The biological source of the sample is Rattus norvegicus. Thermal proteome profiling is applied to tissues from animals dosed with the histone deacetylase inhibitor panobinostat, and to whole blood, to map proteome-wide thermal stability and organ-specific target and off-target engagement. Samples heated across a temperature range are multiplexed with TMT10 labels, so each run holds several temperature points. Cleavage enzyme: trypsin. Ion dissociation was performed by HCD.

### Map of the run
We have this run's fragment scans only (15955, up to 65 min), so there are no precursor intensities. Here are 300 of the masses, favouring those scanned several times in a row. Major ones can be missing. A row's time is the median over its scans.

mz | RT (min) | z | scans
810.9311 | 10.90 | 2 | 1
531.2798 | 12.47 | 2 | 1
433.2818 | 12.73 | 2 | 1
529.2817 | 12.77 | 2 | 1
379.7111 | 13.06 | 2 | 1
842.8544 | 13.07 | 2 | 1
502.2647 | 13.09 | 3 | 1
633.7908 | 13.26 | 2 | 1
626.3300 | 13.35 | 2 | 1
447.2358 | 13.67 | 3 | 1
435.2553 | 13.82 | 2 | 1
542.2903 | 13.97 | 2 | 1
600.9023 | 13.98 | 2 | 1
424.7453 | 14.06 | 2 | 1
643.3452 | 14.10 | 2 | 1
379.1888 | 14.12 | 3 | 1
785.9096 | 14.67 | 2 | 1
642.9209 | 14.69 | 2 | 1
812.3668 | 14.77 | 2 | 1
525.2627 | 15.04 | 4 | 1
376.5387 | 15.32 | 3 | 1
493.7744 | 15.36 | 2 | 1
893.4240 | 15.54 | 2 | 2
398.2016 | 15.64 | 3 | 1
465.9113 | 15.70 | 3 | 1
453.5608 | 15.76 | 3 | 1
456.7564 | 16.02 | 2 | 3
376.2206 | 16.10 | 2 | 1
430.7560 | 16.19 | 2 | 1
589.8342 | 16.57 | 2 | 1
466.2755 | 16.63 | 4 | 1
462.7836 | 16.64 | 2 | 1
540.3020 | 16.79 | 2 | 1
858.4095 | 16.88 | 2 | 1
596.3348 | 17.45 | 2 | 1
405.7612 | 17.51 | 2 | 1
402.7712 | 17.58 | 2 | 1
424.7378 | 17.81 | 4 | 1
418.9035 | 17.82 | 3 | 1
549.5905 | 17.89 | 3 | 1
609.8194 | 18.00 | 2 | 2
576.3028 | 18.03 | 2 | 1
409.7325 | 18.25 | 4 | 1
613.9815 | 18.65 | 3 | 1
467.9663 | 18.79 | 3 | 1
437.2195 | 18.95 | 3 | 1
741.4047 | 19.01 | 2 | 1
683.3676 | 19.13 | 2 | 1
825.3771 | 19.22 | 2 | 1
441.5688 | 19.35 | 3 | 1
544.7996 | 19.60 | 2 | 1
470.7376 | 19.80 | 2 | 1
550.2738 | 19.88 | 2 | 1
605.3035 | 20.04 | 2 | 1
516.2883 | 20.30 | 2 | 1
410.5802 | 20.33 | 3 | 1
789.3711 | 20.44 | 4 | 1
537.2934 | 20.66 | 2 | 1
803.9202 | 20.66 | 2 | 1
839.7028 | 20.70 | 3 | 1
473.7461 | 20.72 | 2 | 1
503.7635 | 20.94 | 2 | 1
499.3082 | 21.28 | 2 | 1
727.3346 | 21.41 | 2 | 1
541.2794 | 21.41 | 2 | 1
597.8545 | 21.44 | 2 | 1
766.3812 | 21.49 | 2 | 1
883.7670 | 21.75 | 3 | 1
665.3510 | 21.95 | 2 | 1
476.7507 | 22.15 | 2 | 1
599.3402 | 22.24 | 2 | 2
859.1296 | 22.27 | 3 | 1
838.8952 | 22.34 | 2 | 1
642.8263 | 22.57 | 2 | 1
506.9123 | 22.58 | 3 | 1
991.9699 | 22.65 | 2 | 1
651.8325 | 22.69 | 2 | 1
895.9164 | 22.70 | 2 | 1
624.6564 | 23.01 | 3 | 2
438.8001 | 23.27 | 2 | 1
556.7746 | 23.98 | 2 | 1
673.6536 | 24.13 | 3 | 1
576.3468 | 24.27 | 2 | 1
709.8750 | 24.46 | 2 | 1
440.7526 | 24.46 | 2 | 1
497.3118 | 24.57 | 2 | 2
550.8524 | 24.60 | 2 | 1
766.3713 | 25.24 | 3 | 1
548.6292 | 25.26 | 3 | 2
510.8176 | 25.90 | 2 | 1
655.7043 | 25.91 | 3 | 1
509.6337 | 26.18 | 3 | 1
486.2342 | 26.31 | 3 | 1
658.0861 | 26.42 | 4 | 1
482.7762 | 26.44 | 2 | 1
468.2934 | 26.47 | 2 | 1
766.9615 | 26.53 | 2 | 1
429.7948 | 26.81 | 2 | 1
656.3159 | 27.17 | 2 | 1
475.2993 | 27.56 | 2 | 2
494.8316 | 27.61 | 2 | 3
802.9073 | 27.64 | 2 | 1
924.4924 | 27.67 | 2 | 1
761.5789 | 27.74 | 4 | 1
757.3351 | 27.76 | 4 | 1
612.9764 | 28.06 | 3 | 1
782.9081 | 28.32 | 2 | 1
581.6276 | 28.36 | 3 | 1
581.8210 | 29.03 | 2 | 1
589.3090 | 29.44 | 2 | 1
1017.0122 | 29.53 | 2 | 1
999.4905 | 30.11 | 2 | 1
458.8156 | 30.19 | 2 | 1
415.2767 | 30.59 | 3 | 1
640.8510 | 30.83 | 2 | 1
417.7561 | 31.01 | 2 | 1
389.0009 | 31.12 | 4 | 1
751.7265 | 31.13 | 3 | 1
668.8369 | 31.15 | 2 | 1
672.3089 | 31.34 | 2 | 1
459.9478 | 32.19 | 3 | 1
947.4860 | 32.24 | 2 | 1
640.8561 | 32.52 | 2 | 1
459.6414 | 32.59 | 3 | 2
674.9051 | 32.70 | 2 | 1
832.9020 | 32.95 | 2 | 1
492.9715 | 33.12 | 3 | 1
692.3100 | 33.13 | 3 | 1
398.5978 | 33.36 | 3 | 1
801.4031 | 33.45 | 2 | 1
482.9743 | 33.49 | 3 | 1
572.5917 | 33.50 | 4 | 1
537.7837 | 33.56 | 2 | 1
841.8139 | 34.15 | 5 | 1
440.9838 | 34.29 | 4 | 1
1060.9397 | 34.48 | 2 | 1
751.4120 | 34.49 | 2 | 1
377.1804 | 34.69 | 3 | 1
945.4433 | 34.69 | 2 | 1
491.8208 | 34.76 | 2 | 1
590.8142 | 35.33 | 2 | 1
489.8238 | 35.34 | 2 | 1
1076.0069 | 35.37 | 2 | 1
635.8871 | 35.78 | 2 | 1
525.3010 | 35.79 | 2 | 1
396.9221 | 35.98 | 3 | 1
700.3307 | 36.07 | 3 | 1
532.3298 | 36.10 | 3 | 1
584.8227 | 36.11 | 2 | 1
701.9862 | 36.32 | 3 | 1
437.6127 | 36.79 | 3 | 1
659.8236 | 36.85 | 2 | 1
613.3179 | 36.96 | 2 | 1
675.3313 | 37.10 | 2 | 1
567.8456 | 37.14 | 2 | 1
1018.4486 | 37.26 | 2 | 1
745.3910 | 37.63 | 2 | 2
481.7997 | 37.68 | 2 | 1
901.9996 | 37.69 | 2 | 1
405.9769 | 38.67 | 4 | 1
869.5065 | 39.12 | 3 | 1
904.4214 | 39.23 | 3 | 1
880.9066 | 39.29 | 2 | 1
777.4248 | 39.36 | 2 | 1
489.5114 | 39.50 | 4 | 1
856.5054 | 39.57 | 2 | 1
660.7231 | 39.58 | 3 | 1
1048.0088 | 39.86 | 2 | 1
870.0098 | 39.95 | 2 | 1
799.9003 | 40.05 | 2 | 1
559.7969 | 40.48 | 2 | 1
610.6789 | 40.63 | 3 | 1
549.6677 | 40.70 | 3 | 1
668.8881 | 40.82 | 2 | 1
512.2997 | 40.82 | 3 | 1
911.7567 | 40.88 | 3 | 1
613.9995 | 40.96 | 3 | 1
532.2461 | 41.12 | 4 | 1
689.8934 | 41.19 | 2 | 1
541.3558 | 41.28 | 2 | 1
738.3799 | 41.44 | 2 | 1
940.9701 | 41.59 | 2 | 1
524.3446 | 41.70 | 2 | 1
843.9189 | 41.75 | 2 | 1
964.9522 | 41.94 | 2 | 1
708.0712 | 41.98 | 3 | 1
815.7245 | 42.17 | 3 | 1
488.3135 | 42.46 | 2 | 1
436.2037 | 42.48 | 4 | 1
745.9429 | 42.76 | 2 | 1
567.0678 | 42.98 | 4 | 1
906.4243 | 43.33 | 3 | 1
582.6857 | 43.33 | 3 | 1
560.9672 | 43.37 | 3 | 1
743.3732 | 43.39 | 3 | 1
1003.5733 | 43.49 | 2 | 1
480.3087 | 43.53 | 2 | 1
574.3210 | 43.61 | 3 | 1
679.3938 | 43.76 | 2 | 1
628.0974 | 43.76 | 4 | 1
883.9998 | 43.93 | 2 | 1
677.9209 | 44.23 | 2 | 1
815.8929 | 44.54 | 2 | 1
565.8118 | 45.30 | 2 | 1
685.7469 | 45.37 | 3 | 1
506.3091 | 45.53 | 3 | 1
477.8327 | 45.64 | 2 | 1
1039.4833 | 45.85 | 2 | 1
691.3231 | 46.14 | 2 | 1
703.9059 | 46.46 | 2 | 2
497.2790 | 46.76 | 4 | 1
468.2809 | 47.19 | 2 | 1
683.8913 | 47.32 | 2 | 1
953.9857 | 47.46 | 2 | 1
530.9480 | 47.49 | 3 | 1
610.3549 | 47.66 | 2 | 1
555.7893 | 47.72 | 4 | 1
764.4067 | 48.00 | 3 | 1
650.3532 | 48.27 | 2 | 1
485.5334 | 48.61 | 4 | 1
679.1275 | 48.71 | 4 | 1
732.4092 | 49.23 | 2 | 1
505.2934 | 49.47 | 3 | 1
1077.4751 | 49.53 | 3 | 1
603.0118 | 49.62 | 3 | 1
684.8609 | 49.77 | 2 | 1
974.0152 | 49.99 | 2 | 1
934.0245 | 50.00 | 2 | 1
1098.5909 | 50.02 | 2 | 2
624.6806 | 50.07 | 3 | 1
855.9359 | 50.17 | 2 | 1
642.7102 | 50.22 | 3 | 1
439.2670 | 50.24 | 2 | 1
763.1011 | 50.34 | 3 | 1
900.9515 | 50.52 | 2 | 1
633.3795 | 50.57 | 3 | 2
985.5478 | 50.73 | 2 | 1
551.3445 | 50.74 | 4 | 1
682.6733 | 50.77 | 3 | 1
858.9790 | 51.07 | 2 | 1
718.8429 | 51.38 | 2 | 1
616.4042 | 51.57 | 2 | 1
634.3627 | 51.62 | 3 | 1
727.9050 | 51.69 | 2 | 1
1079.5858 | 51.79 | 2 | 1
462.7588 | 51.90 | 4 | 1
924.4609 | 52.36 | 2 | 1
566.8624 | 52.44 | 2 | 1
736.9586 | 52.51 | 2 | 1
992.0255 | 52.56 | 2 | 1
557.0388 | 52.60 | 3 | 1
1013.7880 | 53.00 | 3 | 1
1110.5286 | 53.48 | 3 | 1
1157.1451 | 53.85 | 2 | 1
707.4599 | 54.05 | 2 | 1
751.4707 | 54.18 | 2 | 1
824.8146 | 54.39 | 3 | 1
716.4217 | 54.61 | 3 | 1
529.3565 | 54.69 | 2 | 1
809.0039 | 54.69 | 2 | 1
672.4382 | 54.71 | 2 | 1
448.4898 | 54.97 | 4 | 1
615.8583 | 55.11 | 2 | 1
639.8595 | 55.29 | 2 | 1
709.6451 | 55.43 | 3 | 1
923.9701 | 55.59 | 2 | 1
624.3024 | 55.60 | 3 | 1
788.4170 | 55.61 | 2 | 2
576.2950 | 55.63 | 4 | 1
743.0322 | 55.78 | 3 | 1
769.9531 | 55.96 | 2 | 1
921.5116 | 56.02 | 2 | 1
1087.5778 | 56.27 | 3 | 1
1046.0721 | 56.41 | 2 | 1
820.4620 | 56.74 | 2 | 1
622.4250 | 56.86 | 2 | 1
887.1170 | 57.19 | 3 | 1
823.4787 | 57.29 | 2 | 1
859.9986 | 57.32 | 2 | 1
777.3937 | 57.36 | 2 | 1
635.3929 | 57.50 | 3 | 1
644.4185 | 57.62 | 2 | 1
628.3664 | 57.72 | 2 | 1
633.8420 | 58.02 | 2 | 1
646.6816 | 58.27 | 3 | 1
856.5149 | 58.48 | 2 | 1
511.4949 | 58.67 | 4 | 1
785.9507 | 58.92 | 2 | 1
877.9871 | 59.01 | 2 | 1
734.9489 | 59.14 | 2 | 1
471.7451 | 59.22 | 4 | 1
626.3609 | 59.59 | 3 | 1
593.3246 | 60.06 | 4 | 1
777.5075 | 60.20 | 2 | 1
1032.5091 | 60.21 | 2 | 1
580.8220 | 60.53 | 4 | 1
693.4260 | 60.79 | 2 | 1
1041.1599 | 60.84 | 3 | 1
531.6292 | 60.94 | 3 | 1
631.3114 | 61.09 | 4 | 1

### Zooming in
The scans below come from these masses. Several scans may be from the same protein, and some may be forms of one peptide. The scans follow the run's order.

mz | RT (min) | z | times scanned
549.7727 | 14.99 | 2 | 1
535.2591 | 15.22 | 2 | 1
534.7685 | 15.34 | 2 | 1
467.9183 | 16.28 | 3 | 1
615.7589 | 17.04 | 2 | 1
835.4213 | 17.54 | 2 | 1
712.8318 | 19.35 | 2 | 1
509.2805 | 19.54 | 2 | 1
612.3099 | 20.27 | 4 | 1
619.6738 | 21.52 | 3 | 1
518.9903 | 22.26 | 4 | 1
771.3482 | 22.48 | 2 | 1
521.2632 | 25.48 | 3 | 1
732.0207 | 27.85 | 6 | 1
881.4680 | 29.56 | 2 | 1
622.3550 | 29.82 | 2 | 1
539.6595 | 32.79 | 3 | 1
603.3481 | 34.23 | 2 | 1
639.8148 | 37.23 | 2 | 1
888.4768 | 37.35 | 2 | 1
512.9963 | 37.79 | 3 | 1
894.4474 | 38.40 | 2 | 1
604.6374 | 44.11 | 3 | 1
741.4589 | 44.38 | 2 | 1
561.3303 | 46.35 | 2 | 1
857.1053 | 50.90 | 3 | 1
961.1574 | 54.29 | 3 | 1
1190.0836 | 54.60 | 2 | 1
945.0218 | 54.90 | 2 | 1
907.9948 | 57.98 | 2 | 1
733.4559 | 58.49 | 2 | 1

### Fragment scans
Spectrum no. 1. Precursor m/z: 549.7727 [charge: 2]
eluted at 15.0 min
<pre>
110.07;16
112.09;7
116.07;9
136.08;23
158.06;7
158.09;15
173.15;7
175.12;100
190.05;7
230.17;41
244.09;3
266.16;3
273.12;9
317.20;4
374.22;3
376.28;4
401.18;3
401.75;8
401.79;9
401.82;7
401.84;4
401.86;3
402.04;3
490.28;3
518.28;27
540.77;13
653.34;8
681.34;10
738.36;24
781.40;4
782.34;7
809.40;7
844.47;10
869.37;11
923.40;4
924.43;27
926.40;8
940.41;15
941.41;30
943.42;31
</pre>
Fragment assignments: {"175.12": "y1 +R", "782.34": "y8", "317.20": "b1 +(tmt)-S", "374.22": "b2 +G", "518.28": "b4 +GS", "681.34": "b5 +Y", "738.36": "b6 +G", "809.40": "b7 +A", "924.43": "b8 +D", "158.09": "y1-NH3", "273.12": "y2-NH3", "401.18": "y4-NH3", "490.28": "a4", "653.34": "a5", "781.40": "a7", "540.77": "precursor-H2O^2", "244.09": "int. GAD", "112.09": "imm R-NH3", "136.08": "imm Y", "230.17": "cleaved tag"}
Peptide call: (tmt)-SGGSYGADR
Estimated confidence: 99%
Source protein: TATA-box binding protein associated factor 15 (Taf15, B2RYG5)

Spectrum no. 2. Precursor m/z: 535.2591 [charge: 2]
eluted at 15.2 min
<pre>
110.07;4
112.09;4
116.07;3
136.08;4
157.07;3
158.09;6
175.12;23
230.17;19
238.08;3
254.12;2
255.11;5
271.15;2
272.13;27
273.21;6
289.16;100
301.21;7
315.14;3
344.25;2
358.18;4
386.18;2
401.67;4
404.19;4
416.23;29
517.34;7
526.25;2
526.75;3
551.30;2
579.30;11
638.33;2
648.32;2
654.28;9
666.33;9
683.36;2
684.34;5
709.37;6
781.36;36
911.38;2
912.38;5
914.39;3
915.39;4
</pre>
Fragment assignments: {"175.12": "y1 +R", "289.16": "y2 +N", "404.19": "y3 +N(deam)", "654.28": "y5 +YS", "301.21": "b1 +(tmt)-A", "416.23": "b2 +D", "579.30": "b3 +Y", "666.33": "b4 +S", "781.36": "b5 +N(deam)", "158.09": "y1-NH3", "271.15": "y2-H2O", "272.13": "y2-NH3", "386.18": "y3-H2O", "648.32": "b4-H2O", "273.21": "a1", "551.30": "a3", "638.33": "a4", "526.25": "precursor-H2O^2", "526.75": "precursor-NH3^2", "112.09": "imm R-NH3", "136.08": "imm Y", "230.17": "cleaved tag"}
Peptide call: (tmt)-ADYSN(deam)NR
Estimated confidence: 99%
Source protein: Beta-glucuronidase (Gusb, P06760)

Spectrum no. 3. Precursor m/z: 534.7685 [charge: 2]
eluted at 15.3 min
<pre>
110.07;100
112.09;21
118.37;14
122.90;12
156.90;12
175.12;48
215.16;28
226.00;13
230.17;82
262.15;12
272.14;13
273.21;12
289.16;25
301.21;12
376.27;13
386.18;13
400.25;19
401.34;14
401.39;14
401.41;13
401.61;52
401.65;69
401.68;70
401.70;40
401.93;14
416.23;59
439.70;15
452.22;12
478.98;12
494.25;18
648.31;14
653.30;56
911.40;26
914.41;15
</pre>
Compared with scan 2, this peptide measures about 0.98 Da lighter. Shared peaks include that scan's b1, b2, y1 and y2. Moved by the same mass: scan 2's y5 to 653.30.
Fragment assignments: {"175.12": "y1 +R", "289.16": "y2 +N", "653.30": "y5 +YSN", "301.21": "b1 +(tmt)-A", "416.23": "b2 +D", "272.14": "y2-NH3", "386.18": "y3-NH3", "648.31": "b4-H2O", "273.21": "a1", "112.09": "imm R-NH3", "230.17": "cleaved tag"}
Peptide call: (tmt)-ADYSNNR
Estimated confidence: 95%
Source protein: Beta-glucuronidase (Gusb, P06760)

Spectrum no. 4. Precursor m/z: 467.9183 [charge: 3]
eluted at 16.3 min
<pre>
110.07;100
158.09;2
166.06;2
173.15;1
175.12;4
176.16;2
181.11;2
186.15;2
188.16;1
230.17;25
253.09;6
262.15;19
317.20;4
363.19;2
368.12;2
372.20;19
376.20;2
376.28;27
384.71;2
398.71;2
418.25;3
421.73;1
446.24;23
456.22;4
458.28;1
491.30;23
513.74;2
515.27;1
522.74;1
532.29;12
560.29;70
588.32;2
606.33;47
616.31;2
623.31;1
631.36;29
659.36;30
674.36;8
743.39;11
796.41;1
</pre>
Fragment assignments: {"376.28": "y1 +K(tmt)", "491.30": "y2 +D", "606.33": "y3 +D", "743.39": "y4 +H", "372.20": "y4^2", "421.73": "y5^2 +V", "317.20": "b1 +(tmt)-S", "446.24": "b2 +E", "560.29": "b3 +N", "659.36": "b4 +V", "796.41": "b5 +H", "398.71": "b5^2", "456.22": "b6^2 +D", "513.74": "b7^2 +D", "588.32": "y3-H2O", "363.19": "y4-H2O^2", "418.25": "a2", "532.29": "a3", "631.36": "a4", "253.09": "int. HD", "368.12": "int. HDD", "110.07": "imm H", "230.17": "cleaved tag"}
Peptide call: (tmt)-SENVHDDK(tmt)
Estimated confidence: 99%
Source protein: AT-rich interactive domain-containing protein 4A (Arid4a, A0A0G2K094)

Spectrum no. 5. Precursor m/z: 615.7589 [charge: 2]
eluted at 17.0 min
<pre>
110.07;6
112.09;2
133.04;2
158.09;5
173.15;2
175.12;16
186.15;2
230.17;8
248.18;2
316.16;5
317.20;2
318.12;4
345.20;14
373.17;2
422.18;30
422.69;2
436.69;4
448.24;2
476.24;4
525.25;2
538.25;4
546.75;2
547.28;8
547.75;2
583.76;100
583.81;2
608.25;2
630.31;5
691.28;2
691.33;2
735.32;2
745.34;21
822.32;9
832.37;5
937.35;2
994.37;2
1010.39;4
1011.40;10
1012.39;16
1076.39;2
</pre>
Fragment assignments: {"175.12": "y1 +R", "422.18": "y3 +SC(cam)", "345.20": "b1 +(tmt)-D", "476.24": "b2 +M", "547.28": "b3 +A", "158.09": "y1-NH3", "318.12": "y2-NH3", "822.32": "y7-CH4SO", "630.31": "b4-CH4SO", "745.34": "b5-CH4SO", "832.37": "b6-CH4SO", "317.20": "a1", "448.24": "a2", "583.76": "precursor-CH4SO^2", "112.09": "imm R-NH3", "133.04": "imm C(cam)", "230.17": "cleaved tag"}
Peptide call: (tmt)-DMAM(ox)DSC(cam)R
Estimated confidence: 98%
Source protein: Multifunctional procollagen lysine hydroxylase and glycosyltransferase LH3 (Plod3, Q5U367)

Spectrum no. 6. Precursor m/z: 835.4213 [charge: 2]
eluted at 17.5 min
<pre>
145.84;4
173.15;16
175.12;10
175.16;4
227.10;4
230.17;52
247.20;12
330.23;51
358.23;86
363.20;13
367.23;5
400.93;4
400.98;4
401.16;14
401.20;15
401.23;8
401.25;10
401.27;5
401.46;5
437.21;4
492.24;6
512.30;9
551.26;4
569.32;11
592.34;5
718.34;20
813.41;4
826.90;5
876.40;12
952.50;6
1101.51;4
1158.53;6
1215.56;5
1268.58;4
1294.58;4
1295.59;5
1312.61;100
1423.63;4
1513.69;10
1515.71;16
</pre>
Fragment assignments: {"175.12": "y1 +R", "363.20": "y3 +TS", "492.24": "y4 +E", "718.34": "y6 +PE", "876.40": "y8 +GT", "1101.51": "y10 +PQ", "551.26": "y10^2", "1158.53": "y11 +G", "1215.56": "y12 +G", "1312.61": "y13 +P", "358.23": "b1 +(tmt)-Q", "512.30": "b3 +PG", "569.32": "b4 +G", "952.50": "b8", "1295.59": "y13-NH3", "330.23": "a1", "826.90": "precursor-NH3^2", "227.10": "int. PE", "437.21": "int. PGGPQ", "230.17": "cleaved tag"}
Peptide call: (tmt)-QPGGPQGTPEETSR
Estimated confidence: 99%
Source protein: Transmembrane protein 143 (Tmem143, D3ZSD8)

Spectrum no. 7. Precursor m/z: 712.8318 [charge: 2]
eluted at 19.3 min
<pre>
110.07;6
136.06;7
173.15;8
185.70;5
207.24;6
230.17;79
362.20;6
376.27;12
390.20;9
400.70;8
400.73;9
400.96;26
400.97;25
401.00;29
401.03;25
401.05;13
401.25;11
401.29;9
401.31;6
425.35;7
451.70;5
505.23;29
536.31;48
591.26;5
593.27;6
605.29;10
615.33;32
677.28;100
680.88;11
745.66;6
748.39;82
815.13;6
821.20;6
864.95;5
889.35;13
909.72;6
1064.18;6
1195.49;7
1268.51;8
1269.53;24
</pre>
Fragment assignments: {"376.27": "y1 +K(tmt)", "536.31": "y2 +C(cam)", "748.39": "y4 +PD", "390.20": "b1 +(tmt)-C(cam)", "505.23": "b2 +D", "677.28": "b4 +GD", "889.35": "b6 +PD", "362.20": "a1", "230.17": "cleaved tag"}
Peptide call: (tmt)-C(cam)DGDPDC(cam)K(tmt)
Estimated confidence: 95%
Source protein: Very low-density lipoprotein receptor (Vldlr, P98166)

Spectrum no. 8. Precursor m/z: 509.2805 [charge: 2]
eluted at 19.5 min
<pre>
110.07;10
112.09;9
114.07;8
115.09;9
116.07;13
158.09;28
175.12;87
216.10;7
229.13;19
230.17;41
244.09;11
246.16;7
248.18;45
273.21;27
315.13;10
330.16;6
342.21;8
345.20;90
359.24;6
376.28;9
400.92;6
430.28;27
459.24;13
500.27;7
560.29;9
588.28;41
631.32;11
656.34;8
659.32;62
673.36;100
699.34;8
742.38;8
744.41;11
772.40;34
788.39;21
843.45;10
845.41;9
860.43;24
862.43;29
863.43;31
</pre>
Fragment assignments: {"175.12": "y1 +R", "246.16": "y2 +A", "359.24": "y3 +L", "430.28": "y4 +A", "673.36": "y6 +NE", "345.20": "b1 +(tmt)-N(deam)", "459.24": "b2 +N", "588.28": "b3 +E", "659.32": "b4 +A", "772.40": "b5 +L", "843.45": "b6 +A", "158.09": "y1-NH3", "229.13": "y2-NH3", "342.21": "y3-NH3", "656.34": "y6-NH3", "560.29": "a3", "631.32": "a4", "744.41": "a5", "500.27": "precursor-H2O^2", "216.10": "int. NE-CO", "244.09": "int. NE", "315.13": "int. NEA", "112.09": "imm R-NH3", "230.17": "cleaved tag"}
Peptide call: (tmt)-N(deam)NEALAR
Estimated confidence: 99%
Source protein: Integrin subunit alpha V (Itgav, F1LZX9)

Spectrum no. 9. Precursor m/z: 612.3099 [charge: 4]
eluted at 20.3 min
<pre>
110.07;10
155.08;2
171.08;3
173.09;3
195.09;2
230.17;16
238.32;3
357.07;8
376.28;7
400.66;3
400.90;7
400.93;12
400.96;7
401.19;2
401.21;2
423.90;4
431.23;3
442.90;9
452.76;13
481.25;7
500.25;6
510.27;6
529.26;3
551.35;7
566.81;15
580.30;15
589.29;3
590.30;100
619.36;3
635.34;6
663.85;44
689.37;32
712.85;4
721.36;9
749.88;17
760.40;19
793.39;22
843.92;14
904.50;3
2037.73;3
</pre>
Fragment assignments: {"376.28": "y1 +K(tmt)", "619.36": "y3 +NE", "904.50": "y5 +RE", "452.76": "y5^2", "510.27": "y6^2 +D", "566.81": "y7^2 +I", "635.34": "y8^2 +H", "423.90": "y8^3", "663.85": "y9^2 +G", "442.90": "y9^3", "721.36": "y10^2 +N(deam)", "481.25": "y10^3", "749.88": "y11^2 +G", "500.25": "y11^3", "793.39": "y12^2 +S", "529.26": "y12^3", "843.92": "y13^2 +T", "590.30": "b4", "689.37": "b5 +V", "760.40": "b6 +A", "712.85": "y10-NH3^2", "155.08": "int. AT-H2O", "173.09": "int. AT", "195.09": "int. GH", "110.07": "imm H", "230.17": "cleaved tag"}
Peptide call: (tmt)-TGSDVATSGN(deam)GHIDRENEK(tmt)
Estimated confidence: 99%
Source protein: A-kinase anchoring protein 17A (Akap17a, F1MAF2)

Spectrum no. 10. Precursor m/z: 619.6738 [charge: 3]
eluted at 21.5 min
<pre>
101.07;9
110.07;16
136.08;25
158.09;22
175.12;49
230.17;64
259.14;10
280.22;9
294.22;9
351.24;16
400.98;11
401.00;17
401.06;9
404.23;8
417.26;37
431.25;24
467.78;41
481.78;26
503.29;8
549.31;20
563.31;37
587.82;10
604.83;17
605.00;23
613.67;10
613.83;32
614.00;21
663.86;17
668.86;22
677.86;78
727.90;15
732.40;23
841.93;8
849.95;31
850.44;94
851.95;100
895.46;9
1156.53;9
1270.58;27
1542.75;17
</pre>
Fragment assignments: {"175.12": "y1 +R", "404.23": "y3 +QT", "503.29": "y4 +V", "732.40": "y6 +TQ", "895.46": "y7 +Y", "1156.53": "y9 +C(cam)T", "1270.58": "y10 +N", "294.22": "b1^2 +(tmt)-K(tmt)", "351.24": "b2^2 +N", "431.25": "b3^2 +C(cam)", "481.78": "b4^2 +T", "563.31": "b5^2 +Y", "613.83": "b6^2 +T", "677.86": "b7^2 +Q", "158.09": "y1-NH3", "259.14": "y2-NH3", "604.83": "b6-H2O^2", "668.86": "b7-H2O^2", "613.67": "precursor-H2O^3", "614.00": "precursor-NH3^3", "101.07": "imm Q", "136.08": "imm Y", "230.17": "cleaved tag"}
Peptide call: (tmt)-K(tmt)NC(cam)TYTQVQTR
Estimated confidence: 99%
Source protein: Transcription elongation factor A protein 1 (Tcea1, Q4KLL0) (or a close relative)

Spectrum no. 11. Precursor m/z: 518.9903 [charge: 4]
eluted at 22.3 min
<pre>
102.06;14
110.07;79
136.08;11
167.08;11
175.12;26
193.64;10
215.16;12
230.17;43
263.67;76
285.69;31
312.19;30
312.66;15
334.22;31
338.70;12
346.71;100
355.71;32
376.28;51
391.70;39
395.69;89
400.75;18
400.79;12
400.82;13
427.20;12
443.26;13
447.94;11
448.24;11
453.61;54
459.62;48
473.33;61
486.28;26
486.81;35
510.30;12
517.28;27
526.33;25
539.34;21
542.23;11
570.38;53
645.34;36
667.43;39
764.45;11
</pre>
Fragment assignments: {"175.12": "y1 +R", "427.20": "y3 +HD", "542.23": "y4 +D", "517.28": "b3 +(tmt)-SAE", "645.34": "b4 +Q", "391.70": "b5^2 +H", "448.24": "b6^2 +L", "102.06": "imm E", "110.07": "imm H", "230.17": "cleaved tag"}
Peptide call: (tmt)-SAEQHLISM(ox)C(cam)EDHDR
Estimated confidence: 99%
Source protein: Bifunctional UDP-N-acetylglucosamine 2-epimerase/N-acetylmannosamine kinase (Gne, O35826)

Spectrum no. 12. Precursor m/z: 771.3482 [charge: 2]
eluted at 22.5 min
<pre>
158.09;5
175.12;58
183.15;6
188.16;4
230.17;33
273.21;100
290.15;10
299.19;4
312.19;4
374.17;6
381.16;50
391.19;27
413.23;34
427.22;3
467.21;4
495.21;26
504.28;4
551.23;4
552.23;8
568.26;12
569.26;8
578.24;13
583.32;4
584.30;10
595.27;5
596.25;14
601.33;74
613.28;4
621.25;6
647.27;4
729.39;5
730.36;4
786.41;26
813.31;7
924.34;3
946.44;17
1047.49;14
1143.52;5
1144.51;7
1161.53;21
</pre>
Fragment assignments: {"175.12": "y1 +R", "290.15": "y2 +D", "391.19": "y3 +T", "504.28": "y4 +I", "601.33": "y5 +P", "729.39": "y6 +Q", "786.41": "y7 +G", "946.44": "y8 +C(cam)", "1047.49": "y9 +T", "1161.53": "y10 +N", "381.16": "b1 +(tmt)-C(triox)", "495.21": "b2 +N", "596.25": "b3 +T", "813.31": "b5 +C(cam)G", "158.09": "y1-NH3", "374.17": "y3-NH3", "583.32": "y5-H2O", "584.30": "y5-NH3", "1143.52": "y10-H2O", "1144.51": "y10-NH3", "578.24": "b3-H2O", "924.34": "b6-NH3", "467.21": "a2", "568.26": "a3", "312.19": "int. PIT", "427.22": "int. PITD", "230.17": "cleaved tag"}
Peptide call: (tmt)-C(triox)NTC(cam)GQPITDR
Estimated confidence: 90%
Source protein: Zyxin (Zyx, D4A7U1)

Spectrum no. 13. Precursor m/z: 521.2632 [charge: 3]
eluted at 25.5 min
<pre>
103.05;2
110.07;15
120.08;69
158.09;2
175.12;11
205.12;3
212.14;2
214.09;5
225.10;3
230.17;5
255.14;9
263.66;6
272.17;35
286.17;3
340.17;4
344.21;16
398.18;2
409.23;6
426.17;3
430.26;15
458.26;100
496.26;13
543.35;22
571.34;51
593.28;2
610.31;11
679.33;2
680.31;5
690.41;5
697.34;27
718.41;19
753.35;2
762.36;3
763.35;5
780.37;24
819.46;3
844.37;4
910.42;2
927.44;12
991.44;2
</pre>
Fragment assignments: {"175.12": "y1 +R", "272.17": "y2 +P", "409.23": "y3 +H", "205.12": "y3^2", "496.26": "y4 +S", "610.31": "y5 +N", "697.34": "y6 +S", "844.37": "y7 +M(ox)", "991.44": "y8 +F", "344.21": "b1 +(tmt)-N", "458.26": "b2 +N", "571.34": "b3 +I", "718.41": "b4 +F", "158.09": "y1-NH3", "255.14": "y2-NH3", "593.28": "y5-NH3", "679.33": "y6-H2O", "680.31": "y6-NH3", "340.17": "y6-H2O^2", "780.37": "y7-CH4SO", "927.44": "y8-CH4SO", "430.26": "a2", "543.35": "a3", "690.41": "a4", "225.10": "int. SH", "426.17": "int. SNSH", "110.07": "imm H", "120.08": "imm F", "230.17": "cleaved tag"}
Peptide call: (tmt)-NNIFM(ox)SNSHPR
Estimated confidence: 99%
Source protein: Myeloperoxidase (Mpo, A0A0G2K1A2)

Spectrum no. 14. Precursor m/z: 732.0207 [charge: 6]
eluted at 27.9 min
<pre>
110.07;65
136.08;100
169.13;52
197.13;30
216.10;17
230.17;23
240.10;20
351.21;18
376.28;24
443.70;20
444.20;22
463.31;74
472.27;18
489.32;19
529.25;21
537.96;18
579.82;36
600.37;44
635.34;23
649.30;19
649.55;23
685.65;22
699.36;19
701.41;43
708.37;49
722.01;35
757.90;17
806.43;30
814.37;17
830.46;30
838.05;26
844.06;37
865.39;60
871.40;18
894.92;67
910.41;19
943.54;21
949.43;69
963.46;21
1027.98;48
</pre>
Fragment assignments: {"376.28": "y1 +K(tmt)", "463.31": "y2 +S", "600.37": "y3 +H", "701.41": "y4 +T", "351.21": "y4^2", "830.46": "y5 +E", "943.54": "y6 +L", "472.27": "y6^2", "579.82": "y8^2 +SQ", "708.37": "y10^2 +EQ", "757.90": "y11^2 +V", "806.43": "y12^2 +P", "537.96": "y12^3", "949.43": "b7", "894.92": "b15^2", "963.46": "b16^2 +H", "1027.98": "b17^2 +E", "685.65": "b17^3", "871.40": "b22^3", "635.34": "y9-NH3^2", "699.36": "y10-H2O^2", "169.13": "int. PV-CO", "197.13": "int. PV", "216.10": "int. QS", "110.07": "imm H", "136.08": "imm Y", "230.17": "cleaved tag"}
Peptide call: (tmt)-STEETGDARPETAVDHEHM(ox)TATYPVEQSQLETHSK(tmt) picked at isotope +1
Estimated confidence: 75%
Competing matches: (tmt)-STEETGDARPETAVDHEH(ox)MTATYPVEQSQLETHSK(tmt) picked at isotope +1 (confidence 10%)
Source protein: Proline-rich coiled-coil 2C (Prrc2c, A0ABK0LXS5)

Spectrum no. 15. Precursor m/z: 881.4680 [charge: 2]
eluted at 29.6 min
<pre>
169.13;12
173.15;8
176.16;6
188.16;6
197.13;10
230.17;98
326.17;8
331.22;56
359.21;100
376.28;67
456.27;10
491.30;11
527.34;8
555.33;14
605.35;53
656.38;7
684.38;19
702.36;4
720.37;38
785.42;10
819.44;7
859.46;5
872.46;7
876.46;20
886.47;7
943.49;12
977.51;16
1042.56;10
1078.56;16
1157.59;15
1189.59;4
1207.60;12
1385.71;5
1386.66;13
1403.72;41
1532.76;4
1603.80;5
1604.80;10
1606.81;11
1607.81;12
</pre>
Fragment assignments: {"376.28": "y1 +K(tmt)", "491.30": "y2 +D", "605.35": "y3 +N", "720.37": "y4 +N(deam)", "819.44": "y5 +V", "876.46": "y6 +G", "977.51": "y7 +T", "1078.56": "y8 +T", "1207.60": "y9 +E", "1403.72": "y11 +PV", "702.36": "y11^2", "359.21": "b1 +(tmt)-E", "456.27": "b2 +P", "555.33": "b3 +V", "684.38": "b4 +E", "785.42": "b5 +T", "886.47": "b6 +T", "943.49": "b7 +G", "1042.56": "b8 +V", "1157.59": "b9 +N(deam)", "1386.66": "b11 +ND", "1189.59": "y9-H2O", "1385.71": "y11-H2O", "331.22": "a1", "527.34": "a3", "656.38": "a4", "872.46": "precursor-H2O^2", "169.13": "int. PV-CO", "197.13": "int. PV", "326.17": "int. PVE", "230.17": "cleaved tag"}
Peptide call: (tmt)-EPVETTGVN(deam)NDK(tmt)
Estimated confidence: 99%
Source protein: Anamorsin (Ciapin1, Q5XID1)

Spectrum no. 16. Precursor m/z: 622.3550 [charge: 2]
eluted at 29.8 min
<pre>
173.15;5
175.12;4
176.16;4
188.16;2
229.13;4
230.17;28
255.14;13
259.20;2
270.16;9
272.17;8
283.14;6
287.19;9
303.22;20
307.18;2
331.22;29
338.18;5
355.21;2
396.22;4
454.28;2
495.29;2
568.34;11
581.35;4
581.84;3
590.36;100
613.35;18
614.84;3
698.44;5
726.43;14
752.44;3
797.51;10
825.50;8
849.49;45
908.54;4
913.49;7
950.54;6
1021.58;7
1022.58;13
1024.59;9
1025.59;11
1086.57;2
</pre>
Fragment assignments: {"175.12": "y1 +R", "272.17": "y2 +P", "913.49": "y8", "331.22": "b1 +(tmt)-T", "613.35": "b4 +PGQ", "726.43": "b5 +I", "825.50": "b6 +V", "255.14": "y2-NH3", "355.21": "y3-CH4SO", "454.28": "y4-CH4SO", "752.44": "y7-CH4SO", "849.49": "y8-CH4SO", "908.54": "b7-CH4SO", "303.22": "a1", "698.44": "a5", "797.51": "a6", "590.36": "precursor-CH4SO^2", "283.14": "int. PGQ", "396.22": "int. PGQI", "495.29": "int. PGQIV", "230.17": "cleaved tag"}
Peptide call: (tmt)-TPGQIVM(ox)PR
Estimated confidence: 99%
Source protein: Inosine triphosphate pyrophosphatase (Itpa, D3ZW55)

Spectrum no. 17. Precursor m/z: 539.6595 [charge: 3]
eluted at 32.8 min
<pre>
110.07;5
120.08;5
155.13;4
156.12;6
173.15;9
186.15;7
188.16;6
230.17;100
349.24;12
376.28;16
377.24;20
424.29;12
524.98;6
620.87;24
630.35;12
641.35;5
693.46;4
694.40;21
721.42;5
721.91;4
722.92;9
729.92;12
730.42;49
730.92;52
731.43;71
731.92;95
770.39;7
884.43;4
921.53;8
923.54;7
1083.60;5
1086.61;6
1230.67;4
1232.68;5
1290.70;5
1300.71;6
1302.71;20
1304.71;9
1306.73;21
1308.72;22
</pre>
Fragment assignments: {"376.28": "y1 +K(tmt)", "424.29": "y3^2 +NK(tmt)", "620.87": "y6^2 +YTE", "377.24": "b1 +(tmt)-F", "641.35": "b3 +YT", "770.39": "b4 +E", "884.43": "b5 +N", "349.24": "a1", "120.08": "imm F", "230.17": "cleaved tag"}
Peptide call: (tmt)-FYTENK(tmt)K(tmt)
Estimated confidence: 99%
Source protein: Ribosome biogenesis protein WDR12 (Wdr12, P61480)

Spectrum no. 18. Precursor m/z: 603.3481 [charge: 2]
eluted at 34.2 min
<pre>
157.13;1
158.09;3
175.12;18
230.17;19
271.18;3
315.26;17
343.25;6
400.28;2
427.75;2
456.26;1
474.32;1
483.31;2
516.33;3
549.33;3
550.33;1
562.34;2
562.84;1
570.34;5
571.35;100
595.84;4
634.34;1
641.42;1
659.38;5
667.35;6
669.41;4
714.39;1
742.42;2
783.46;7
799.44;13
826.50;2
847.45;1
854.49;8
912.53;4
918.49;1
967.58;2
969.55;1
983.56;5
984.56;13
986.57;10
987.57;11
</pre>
Fragment assignments: {"175.12": "y1 +R", "659.38": "y6", "343.25": "b1 +(tmt)-I", "400.28": "b2 +G", "634.34": "b4 +M(ox)S", "847.45": "b6 +VN", "918.49": "b7 +A", "158.09": "y1-NH3", "271.18": "y2-NH3", "456.26": "y4-NH3", "742.42": "y7-CH4SO", "799.44": "y8-CH4SO", "483.31": "b3-CH4SO", "570.34": "b4-CH4SO", "669.41": "b5-CH4SO", "783.46": "b6-CH4SO", "854.49": "b7-CH4SO", "967.58": "b8-CH4SO", "315.26": "a1", "571.35": "precursor-CH4SO^2", "230.17": "cleaved tag"}
Peptide call: (tmt)-IGM(ox)SVNAIR
Estimated confidence: 99%
Source protein: Transcription elongation factor A protein 1 (Tcea1, Q4KLL0)

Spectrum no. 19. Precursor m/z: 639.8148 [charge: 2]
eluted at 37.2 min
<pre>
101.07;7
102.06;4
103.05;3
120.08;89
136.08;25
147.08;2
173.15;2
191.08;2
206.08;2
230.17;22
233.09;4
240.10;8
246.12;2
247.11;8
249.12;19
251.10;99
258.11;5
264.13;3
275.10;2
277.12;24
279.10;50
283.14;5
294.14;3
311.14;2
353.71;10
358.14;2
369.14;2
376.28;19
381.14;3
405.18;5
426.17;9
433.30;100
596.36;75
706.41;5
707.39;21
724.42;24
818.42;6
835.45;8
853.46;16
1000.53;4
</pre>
Fragment assignments: {"376.28": "y1 +K(tmt)", "433.30": "y2 +G", "596.36": "y3 +Y", "724.42": "y4 +Q", "853.46": "y5 +E", "1000.53": "y6 +F", "279.10": "b2 +DY", "426.17": "b3 +F", "706.41": "y4-H2O", "707.39": "y4-NH3", "835.45": "y5-H2O", "251.10": "a2", "240.10": "int. EQ-H2O", "249.12": "int. FE-CO", "258.11": "int. EQ", "277.12": "int. FE", "283.14": "int. YF-CO", "311.14": "int. YF", "405.18": "int. FEQ", "101.07": "imm Q", "102.06": "imm E", "120.08": "imm F", "136.08": "imm Y", "230.17": "cleaved tag"}
Peptide call: DYFEQYGK(tmt)
Estimated confidence: 99%
Source protein: Heterogeneous nuclear ribonucleoprotein A1 (Hnrnpa1, P04256)

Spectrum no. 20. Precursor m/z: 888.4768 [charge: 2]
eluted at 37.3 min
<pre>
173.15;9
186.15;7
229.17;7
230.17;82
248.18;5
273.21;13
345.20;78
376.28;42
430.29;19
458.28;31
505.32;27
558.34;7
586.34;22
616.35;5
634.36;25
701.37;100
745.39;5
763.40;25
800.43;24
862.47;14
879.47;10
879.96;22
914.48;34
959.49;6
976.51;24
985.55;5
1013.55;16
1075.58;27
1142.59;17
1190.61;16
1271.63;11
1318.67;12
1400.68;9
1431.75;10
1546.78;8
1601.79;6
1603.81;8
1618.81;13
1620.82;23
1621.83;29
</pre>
Fragment assignments: {"376.28": "y1 +K(tmt)", "505.32": "y2 +E", "634.36": "y3 +E", "763.40": "y4 +E", "862.47": "y5 +V", "976.51": "y6 +N", "1075.58": "y7 +V", "1190.61": "y8 +D", "1318.67": "y9 +Q", "1431.75": "y10 +I", "345.20": "b1 +(tmt)-D", "458.28": "b2 +I", "586.34": "b3 +Q", "701.37": "b4 +D", "800.43": "b5 +V", "914.48": "b6 +N", "1013.55": "b7 +V", "1142.59": "b8 +E", "1271.63": "b9 +E", "1400.68": "b10 +E", "616.35": "y3-H2O", "745.39": "y4-H2O", "959.49": "y6-NH3", "430.29": "a2", "558.34": "a3", "985.55": "a7", "879.47": "precursor-H2O^2", "879.96": "precursor-NH3^2", "230.17": "cleaved tag"}
Peptide call: (tmt)-DIQDVNVEEEK(tmt)
Estimated confidence: 99%
Source protein: Cytochrome b-245 chaperone 1 (Cybc1, Q6AYA6)

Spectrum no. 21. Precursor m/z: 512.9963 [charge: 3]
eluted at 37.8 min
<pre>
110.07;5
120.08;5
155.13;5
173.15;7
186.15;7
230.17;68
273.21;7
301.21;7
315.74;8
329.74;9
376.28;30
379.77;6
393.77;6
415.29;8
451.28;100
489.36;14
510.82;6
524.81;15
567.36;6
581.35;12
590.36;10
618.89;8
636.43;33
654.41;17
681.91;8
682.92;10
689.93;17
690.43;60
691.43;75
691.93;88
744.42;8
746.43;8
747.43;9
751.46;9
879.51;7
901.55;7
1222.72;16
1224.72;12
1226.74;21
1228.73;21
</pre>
Fragment assignments: {"376.28": "y1 +K(tmt)", "489.36": "y2 +L", "636.43": "y3 +F", "751.46": "y4 +D", "879.51": "y5 +Q", "618.89": "y6^2 +K(tmt)", "301.21": "b1 +(tmt)-A", "329.74": "b2^2 +K(tmt)", "393.77": "b3^2 +Q", "901.55": "b4 +D", "451.28": "b4^2", "524.81": "b5^2 +F", "581.35": "b6^2 +L", "273.21": "a1", "120.08": "imm F", "230.17": "cleaved tag"}
Peptide call: (tmt)-AK(tmt)QDFLK(tmt)
Estimated confidence: 99%
Source protein: AMP deaminase 2 (Ampd2, Q02356)

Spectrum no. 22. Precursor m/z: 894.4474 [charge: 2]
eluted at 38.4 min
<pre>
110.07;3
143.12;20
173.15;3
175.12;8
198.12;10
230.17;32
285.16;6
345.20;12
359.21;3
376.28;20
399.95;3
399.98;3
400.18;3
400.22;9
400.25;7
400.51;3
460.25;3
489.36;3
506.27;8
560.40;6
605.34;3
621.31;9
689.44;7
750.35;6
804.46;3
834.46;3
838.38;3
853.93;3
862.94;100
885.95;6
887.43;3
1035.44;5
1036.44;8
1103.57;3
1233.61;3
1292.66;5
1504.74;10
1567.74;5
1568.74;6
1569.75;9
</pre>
Fragment assignments: {"376.28": "y1 +K(tmt)", "489.36": "y2 +L", "560.40": "y3 +A", "689.44": "y4 +E", "804.46": "y5 +D", "345.20": "b1 +(tmt)-D", "621.31": "b3 +FE", "750.35": "b4 +E", "1103.57": "y8-CH4SO", "1035.44": "b7-CH4SO", "230.17": "cleaved tag"}
Peptide call: (tmt)-DFEESM(ox)DEALK(tmt)
Estimated confidence: 99%
Source protein: AT-rich interactive domain-containing protein 4A (Arid4a, A0A0G2K094)

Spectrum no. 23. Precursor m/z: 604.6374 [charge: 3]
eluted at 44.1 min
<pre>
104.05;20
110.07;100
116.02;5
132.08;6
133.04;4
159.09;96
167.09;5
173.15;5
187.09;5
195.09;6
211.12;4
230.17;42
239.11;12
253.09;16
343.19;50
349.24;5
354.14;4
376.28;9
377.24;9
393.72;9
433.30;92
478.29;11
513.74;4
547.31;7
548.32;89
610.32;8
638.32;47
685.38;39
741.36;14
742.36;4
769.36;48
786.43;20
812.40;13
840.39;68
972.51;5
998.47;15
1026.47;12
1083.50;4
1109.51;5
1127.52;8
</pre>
Fragment assignments: {"376.28": "y1 +K(tmt)", "433.30": "y2 +G", "548.32": "y3 +D", "685.38": "y4 +H", "343.19": "y4^2", "786.43": "y5 +T", "393.72": "y5^2", "972.51": "y6 +W", "377.24": "b1 +(tmt)-F", "478.29": "b2 +T", "638.32": "b3 +C(cam)", "769.36": "b4 +M", "840.39": "b5 +A", "1026.47": "b6 +W", "1127.52": "b7 +T", "1109.51": "b7-H2O", "349.24": "a1", "610.32": "a3", "741.36": "a4", "812.40": "a5", "998.47": "a6", "211.12": "int. TH-CO", "239.11": "int. TH", "253.09": "int. HD", "354.14": "int. THD", "104.05": "imm M", "110.07": "imm H", "133.04": "imm C(cam)", "159.09": "imm W", "230.17": "cleaved tag"}
Peptide call: (tmt)-FTC(cam)MAWTHDGK(tmt)
Estimated confidence: 99%
Source protein: Prolyl endopeptidase (Prep, O70196)

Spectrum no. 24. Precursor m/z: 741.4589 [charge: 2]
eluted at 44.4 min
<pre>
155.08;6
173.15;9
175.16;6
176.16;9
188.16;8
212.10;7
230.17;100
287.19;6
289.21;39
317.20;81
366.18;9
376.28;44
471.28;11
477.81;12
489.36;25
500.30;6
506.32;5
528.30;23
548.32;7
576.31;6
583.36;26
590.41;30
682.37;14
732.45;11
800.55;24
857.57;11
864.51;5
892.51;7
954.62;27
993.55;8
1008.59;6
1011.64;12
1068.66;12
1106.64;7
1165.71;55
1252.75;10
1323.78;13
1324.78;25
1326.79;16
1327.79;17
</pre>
Fragment assignments: {"376.28": "y1 +K(tmt)", "489.36": "y2 +L", "590.41": "y3 +T", "800.55": "y5 +PL", "857.57": "y6 +G", "954.62": "y7 +P", "477.81": "y7^2", "1011.64": "y8 +G", "506.32": "y8^2", "1068.66": "y9 +G", "1165.71": "y10 +P", "583.36": "y10^2", "317.20": "b1 +(tmt)-S", "471.28": "b3 +PG", "528.30": "b4 +G", "682.37": "b6 +PG", "892.51": "b8 +PL", "993.55": "b9 +T", "1106.64": "b10 +L", "289.21": "a1", "500.30": "a4", "864.51": "a8", "732.45": "precursor-H2O^2", "155.08": "int. PG", "212.10": "int. PGG", "366.18": "int. PGGPG", "230.17": "cleaved tag"}
Peptide call: (tmt)-SPGGPGPLTLK(tmt)
Estimated confidence: 99%
Source protein: Zyxin (Zyx, D4A7U1)

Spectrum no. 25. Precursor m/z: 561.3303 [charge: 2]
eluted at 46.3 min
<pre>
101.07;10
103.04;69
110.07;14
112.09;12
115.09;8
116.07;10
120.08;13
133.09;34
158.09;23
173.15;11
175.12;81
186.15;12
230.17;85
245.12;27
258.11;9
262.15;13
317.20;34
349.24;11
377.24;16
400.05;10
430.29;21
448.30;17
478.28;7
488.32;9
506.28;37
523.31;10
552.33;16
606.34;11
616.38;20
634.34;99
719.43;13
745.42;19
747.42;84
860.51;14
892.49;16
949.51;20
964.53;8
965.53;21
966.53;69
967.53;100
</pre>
Fragment assignments: {"175.12": "y1 +R", "262.15": "y2 +S", "488.32": "y4 +LI", "616.38": "y5 +Q", "745.42": "y6 +E", "377.24": "b1 +(tmt)-F", "506.28": "b2 +E", "634.34": "b3 +Q", "747.42": "b4 +L", "860.51": "b5 +I", "158.09": "y1-NH3", "245.12": "y2-NH3", "349.24": "a1", "478.28": "a2", "606.34": "a3", "719.43": "a4", "552.33": "precursor-H2O^2", "258.11": "int. EQ", "101.07": "imm Q", "112.09": "imm R-NH3", "120.08": "imm F", "230.17": "cleaved tag"}
Peptide call: (tmt)-FEQLISR
Estimated confidence: 99%
Source protein: Pre-mRNA-splicing factor SYF1 (Xab2, Q99PK0)

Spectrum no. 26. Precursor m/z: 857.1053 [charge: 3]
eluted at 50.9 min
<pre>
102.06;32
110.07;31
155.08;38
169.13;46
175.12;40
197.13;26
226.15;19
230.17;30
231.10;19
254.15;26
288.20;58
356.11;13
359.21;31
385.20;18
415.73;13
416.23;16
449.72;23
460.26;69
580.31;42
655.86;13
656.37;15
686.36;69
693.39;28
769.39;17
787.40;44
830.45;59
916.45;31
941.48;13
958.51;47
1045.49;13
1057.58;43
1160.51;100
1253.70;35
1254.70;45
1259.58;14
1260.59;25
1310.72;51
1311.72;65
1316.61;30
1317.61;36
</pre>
Fragment assignments: {"175.12": "y1 +R", "288.20": "y2 +L", "580.31": "y4 +YE", "693.39": "y5 +I", "830.45": "y6 +H", "415.73": "y6^2", "958.51": "y7 +Q", "1057.58": "y8 +V", "1253.70": "y10 +PV", "1310.72": "y11 +G", "655.86": "y11^2", "359.21": "b1 +(tmt)-E", "460.26": "b2 +T", "686.36": "b4 +PE", "787.40": "b5 +T", "916.45": "b6 +E", "1045.49": "b7 +E", "1160.51": "b8 +D", "1259.58": "b9 +V", "1316.61": "b10 +G", "941.48": "y7-NH3", "769.39": "b5-H2O", "155.08": "int. GP", "169.13": "int. PV-CO", "197.13": "int. PV", "231.10": "int. ET", "254.15": "int. VGP", "102.06": "imm E", "110.07": "imm H", "230.17": "cleaved tag", "656.37": "y11^2 M+1", "1254.70": "y10 M+1", "1311.72": "y11 M+1", "1317.61": "b10 M+1"}
Peptide call: (tmt)-ETPETEEDVGPVVQHIYELR
Estimated confidence: 99%
Source protein: Integrin subunit alpha V (Itgav, F1LZX9)

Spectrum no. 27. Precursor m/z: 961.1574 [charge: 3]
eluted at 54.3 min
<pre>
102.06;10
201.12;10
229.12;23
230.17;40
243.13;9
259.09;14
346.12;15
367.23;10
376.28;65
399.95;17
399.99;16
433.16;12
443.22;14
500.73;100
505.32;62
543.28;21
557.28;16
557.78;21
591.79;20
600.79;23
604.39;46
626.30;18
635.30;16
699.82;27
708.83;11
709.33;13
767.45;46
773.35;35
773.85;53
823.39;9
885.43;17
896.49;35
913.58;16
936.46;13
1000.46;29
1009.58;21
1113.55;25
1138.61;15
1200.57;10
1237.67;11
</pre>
Fragment assignments: {"376.28": "y1 +K(tmt)", "505.32": "y2 +E", "604.39": "y3 +V", "767.45": "y4 +Y", "896.49": "y5 +E", "1009.58": "y6 +L", "1138.61": "y7 +E", "367.23": "b1 +(tmt)-H", "885.43": "b5", "443.22": "b5^2", "1000.46": "b6 +D", "500.73": "b6^2", "1113.55": "b7 +I", "557.28": "b7^2", "1200.57": "b8 +S", "600.79": "b8^2", "708.83": "b10^2 +SE", "773.35": "b11^2 +E", "936.46": "b6-CH4SO", "591.79": "b8-H2O^2", "635.30": "b9-H2O^2", "699.82": "b10-H2O^2", "201.12": "int. IS", "229.12": "int. DI", "243.13": "int. EL", "259.09": "int. EE", "346.12": "int. SEE", "433.16": "int. SSEE", "102.06": "imm E", "230.17": "cleaved tag", "557.78": "b7^2 M+1", "709.33": "b10^2 M+1", "773.85": "b11^2 M+1"}
Peptide call: (tmt)-HM(ox)ELEDISSEEVVELEYVEK(tmt)
Estimated confidence: 99%
Source protein: Ribosome biogenesis protein WDR12 (Wdr12, P61480)

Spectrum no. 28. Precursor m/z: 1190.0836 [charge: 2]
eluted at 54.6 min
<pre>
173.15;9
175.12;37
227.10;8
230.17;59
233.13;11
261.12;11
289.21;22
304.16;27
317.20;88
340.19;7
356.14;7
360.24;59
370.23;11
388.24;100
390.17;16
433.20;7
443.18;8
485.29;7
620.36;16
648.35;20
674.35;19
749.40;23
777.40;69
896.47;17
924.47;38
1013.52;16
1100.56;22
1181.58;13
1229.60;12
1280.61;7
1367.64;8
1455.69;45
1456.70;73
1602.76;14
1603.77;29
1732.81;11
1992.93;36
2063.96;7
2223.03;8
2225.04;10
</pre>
Fragment assignments: {"175.12": "y1 +R", "304.16": "y2 +E", "433.20": "y3 +E", "674.35": "y5 +QL", "1013.52": "y8 +PIE", "1100.56": "y9 +S", "1229.60": "y10 +E", "1455.69": "y12 +PE", "1602.76": "y13 +F", "317.20": "b1 +(tmt)-S", "388.24": "b2 +A", "485.29": "b3 +P", "648.35": "b4 +Y", "777.40": "b5 +E", "924.47": "b6 +F", "370.23": "b2-H2O", "289.21": "a1", "360.24": "a2", "620.36": "a4", "749.40": "a5", "896.47": "a6", "1181.58": "precursor-NH3^2", "227.10": "int. PE", "233.13": "int. PY-CO", "261.12": "int. PY", "340.19": "int. PIE", "356.14": "int. PEE", "390.17": "int. PYE", "443.18": "int. PEES", "230.17": "cleaved tag", "1456.70": "y12 M+1"}
Peptide call: (tmt)-SAPYEFPEESPIEQLEER
Estimated confidence: 99%
Source protein: AMP deaminase 2 (Ampd2, Q02356)

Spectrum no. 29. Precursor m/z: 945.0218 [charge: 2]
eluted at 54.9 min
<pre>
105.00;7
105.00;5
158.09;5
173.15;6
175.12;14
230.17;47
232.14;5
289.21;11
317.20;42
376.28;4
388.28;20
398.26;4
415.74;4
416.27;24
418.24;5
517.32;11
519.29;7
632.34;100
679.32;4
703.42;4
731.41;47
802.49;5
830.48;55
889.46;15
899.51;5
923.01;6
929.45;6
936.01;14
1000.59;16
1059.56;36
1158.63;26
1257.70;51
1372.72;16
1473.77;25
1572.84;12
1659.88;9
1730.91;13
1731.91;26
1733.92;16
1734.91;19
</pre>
Fragment assignments: {"175.12": "y1 +R", "232.14": "y2 +G", "418.24": "y4 +SV", "519.29": "y5 +T", "679.32": "y6 +C(cam)", "889.46": "y8 +PL", "1059.56": "y10 +IG", "1158.63": "y11 +V", "1257.70": "y12 +V", "1372.72": "y13 +D", "1473.77": "y14 +T", "1572.84": "y15 +V", "317.20": "b1 +(tmt)-S", "416.27": "b2 +V", "517.32": "b3 +T", "632.34": "b4 +D", "731.41": "b5 +V", "830.48": "b6 +V", "1000.59": "b8 +IG", "158.09": "y1-NH3", "929.45": "y9-NH3", "398.26": "b2-H2O", "289.21": "a1", "388.28": "a2", "703.42": "a5", "802.49": "a6", "936.01": "precursor-H2O^2", "230.17": "cleaved tag"}
Peptide call: (tmt)-SVTDVVIGPLC(cam)TSVGR
Estimated confidence: 99%
Source protein: Caveolin-2 (Cav2, Q2IBC5)

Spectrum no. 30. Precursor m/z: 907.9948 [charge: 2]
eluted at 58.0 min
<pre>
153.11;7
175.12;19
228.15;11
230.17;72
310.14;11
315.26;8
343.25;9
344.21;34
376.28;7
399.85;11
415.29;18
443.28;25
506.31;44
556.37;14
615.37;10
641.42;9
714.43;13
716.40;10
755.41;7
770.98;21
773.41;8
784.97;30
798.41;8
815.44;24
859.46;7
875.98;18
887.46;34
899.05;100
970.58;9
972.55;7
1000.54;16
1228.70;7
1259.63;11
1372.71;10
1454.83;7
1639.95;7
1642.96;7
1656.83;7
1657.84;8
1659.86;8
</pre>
Fragment assignments: {"175.12": "y1 +R", "506.31": "y4 +LFA", "815.44": "y7 +PPD", "1259.63": "y11", "1372.71": "y12 +L", "344.21": "b1 +(tmt)-N", "443.28": "b2 +V", "556.37": "b3 +L", "716.40": "b4 +C(cam)", "773.41": "b5 +G", "887.46": "b6 +N", "1000.54": "b7 +I", "798.41": "y7-NH3", "755.41": "b5-H2O", "415.29": "a2", "859.46": "a6", "972.55": "a7", "310.14": "int. PPD", "230.17": "cleaved tag"}
Peptide call: (tmt)-NVLC(cam)GNIPPDLFAR
Estimated confidence: 99%
Source protein: Transcription elongation factor A protein 1 (Tcea1, Q4KLL0)

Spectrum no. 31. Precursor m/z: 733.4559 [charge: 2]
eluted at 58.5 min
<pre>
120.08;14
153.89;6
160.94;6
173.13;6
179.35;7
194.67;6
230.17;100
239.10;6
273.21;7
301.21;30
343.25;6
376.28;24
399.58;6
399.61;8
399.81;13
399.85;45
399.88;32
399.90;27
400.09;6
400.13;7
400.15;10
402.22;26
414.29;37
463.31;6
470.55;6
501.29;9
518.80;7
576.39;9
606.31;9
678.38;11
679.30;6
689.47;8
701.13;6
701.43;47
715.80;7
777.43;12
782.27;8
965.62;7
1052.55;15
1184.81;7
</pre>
Fragment assignments: {"376.28": "y1 +K(tmt)", "463.31": "y2 +S", "576.39": "y3 +L", "689.47": "y4 +I", "965.62": "y6 +IY", "402.22": "b2 +(tmt)-GD", "501.29": "b3 +V", "777.43": "b5 +IY", "230.17": "cleaved tag"}
Peptide call: (tmt)-GDVIYILSK(tmt)
Estimated confidence: 99%
Source protein: Src kinase-associated phosphoprotein 2 (Skap2, Q920G0)

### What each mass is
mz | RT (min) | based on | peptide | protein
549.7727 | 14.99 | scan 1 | (tmt)-SGGSYGADR | Taf15
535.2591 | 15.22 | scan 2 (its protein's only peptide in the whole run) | (tmt)-ADYSN(deam)NR | Gusb (rests on one peptide)
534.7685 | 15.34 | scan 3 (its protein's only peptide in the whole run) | (tmt)-ADYSNNR | Gusb (rests on one peptide)
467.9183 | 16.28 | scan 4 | (tmt)-SENVHDDK(tmt) | Arid4a
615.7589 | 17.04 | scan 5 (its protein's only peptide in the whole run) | (tmt)-DMAM(ox)DSC(cam)R | Plod3 (rests on one peptide)
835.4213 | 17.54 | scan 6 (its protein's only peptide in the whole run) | (tmt)-QPGGPQGTPEETSR | Tmem143 (rests on one peptide)
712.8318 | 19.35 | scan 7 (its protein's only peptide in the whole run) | (tmt)-C(cam)DGDPDC(cam)K(tmt) | Vldlr (rests on one peptide)
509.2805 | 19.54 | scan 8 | (tmt)-N(deam)NEALAR | Itgav
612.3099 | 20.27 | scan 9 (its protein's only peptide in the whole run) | (tmt)-TGSDVATSGN(deam)GHIDRENEK(tmt) | Akap17a (rests on one peptide)
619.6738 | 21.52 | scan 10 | (tmt)-K(tmt)NC(cam)TYTQVQTR | Tcea1 (or a close relative)
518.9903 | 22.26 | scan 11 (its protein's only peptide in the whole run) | (tmt)-SAEQHLISM(ox)C(cam)EDHDR | Gne (rests on one peptide)
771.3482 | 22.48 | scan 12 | (tmt)-C(triox)NTC(cam)GQPITDR | Zyx
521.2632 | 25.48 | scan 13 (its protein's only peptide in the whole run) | (tmt)-NNIFM(ox)SNSHPR | Mpo (rests on one peptide)
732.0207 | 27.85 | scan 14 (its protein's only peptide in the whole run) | (tmt)-STEETGDARPETAVDHEHM(ox)TATYPVEQSQLETHSK(tmt) picked at isotope +1 (site uncertain) | Prrc2c (rests on one peptide)
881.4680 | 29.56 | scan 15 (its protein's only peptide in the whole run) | (tmt)-EPVETTGVN(deam)NDK(tmt) | Ciapin1 (rests on one peptide)
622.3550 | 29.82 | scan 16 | (tmt)-TPGQIVM(ox)PR | Itpa
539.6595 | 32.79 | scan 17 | (tmt)-FYTENK(tmt)K(tmt) | Wdr12
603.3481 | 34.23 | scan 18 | (tmt)-IGM(ox)SVNAIR | Tcea1
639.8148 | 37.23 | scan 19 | DYFEQYGK(tmt) | Hnrnpa1
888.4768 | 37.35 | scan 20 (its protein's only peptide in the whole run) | (tmt)-DIQDVNVEEEK(tmt) | Cybc1 (rests on one peptide)
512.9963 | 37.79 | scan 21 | (tmt)-AK(tmt)QDFLK(tmt) | Ampd2
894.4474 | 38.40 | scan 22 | (tmt)-DFEESM(ox)DEALK(tmt) | Arid4a
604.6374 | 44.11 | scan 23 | (tmt)-FTC(cam)MAWTHDGK(tmt) | Prep
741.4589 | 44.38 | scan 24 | (tmt)-SPGGPGPLTLK(tmt) | Zyx
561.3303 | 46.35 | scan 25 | (tmt)-FEQLISR | Xab2
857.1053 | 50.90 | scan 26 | (tmt)-ETPETEEDVGPVVQHIYELR | Itgav
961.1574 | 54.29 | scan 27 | (tmt)-HM(ox)ELEDISSEEVVELEYVEK(tmt) | Wdr12
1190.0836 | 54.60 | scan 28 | (tmt)-SAPYEFPEESPIEQLEER | Ampd2
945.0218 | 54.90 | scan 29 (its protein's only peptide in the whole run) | (tmt)-SVTDVVIGPLC(cam)TSVGR | Cav2 (rests on one peptide)
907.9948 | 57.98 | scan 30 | (tmt)-NVLC(cam)GNIPPDLFAR | Tcea1
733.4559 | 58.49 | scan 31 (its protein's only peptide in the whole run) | (tmt)-GDVIYILSK(tmt) | Skap2 (rests on one peptide)

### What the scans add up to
- Scans 4 and 22: 2 peptides of AT-rich interactive domain-containing protein 4A (Arid4a, A0A0G2K094). These scans cover residues 442-452 and 746-753 of its 1277 residues.
- Scans 8 and 26: 2 peptides of Integrin subunit alpha V (Itgav, F1LZX9). These scans cover residues 689-695 and 794-813 of its 1043 residues.
- Scans 10, 18 and 30: 3 peptides of Transcription elongation factor A protein 1 (Tcea1, Q4KLL0). These scans cover residues 46-54, 209-222 and 269-279 of its 301 residues. 1 of the peptides could also come from a close relative.
- Scans 12 and 24: 2 peptides of Zyxin (Zyx, D4A7U1). These scans cover residues 439-449 and 539-549 of its 667 residues.
- Scans 17 and 27: 2 peptides of Ribosome biogenesis protein WDR12 (Wdr12, P61480). These scans cover residues 8-14 and 69-88 of its 423 residues.
- Scans 21 and 28: 2 peptides of AMP deaminase 2 (Ampd2, Q02356). These scans cover residues 87-104 and 126-132 of its 824 residues.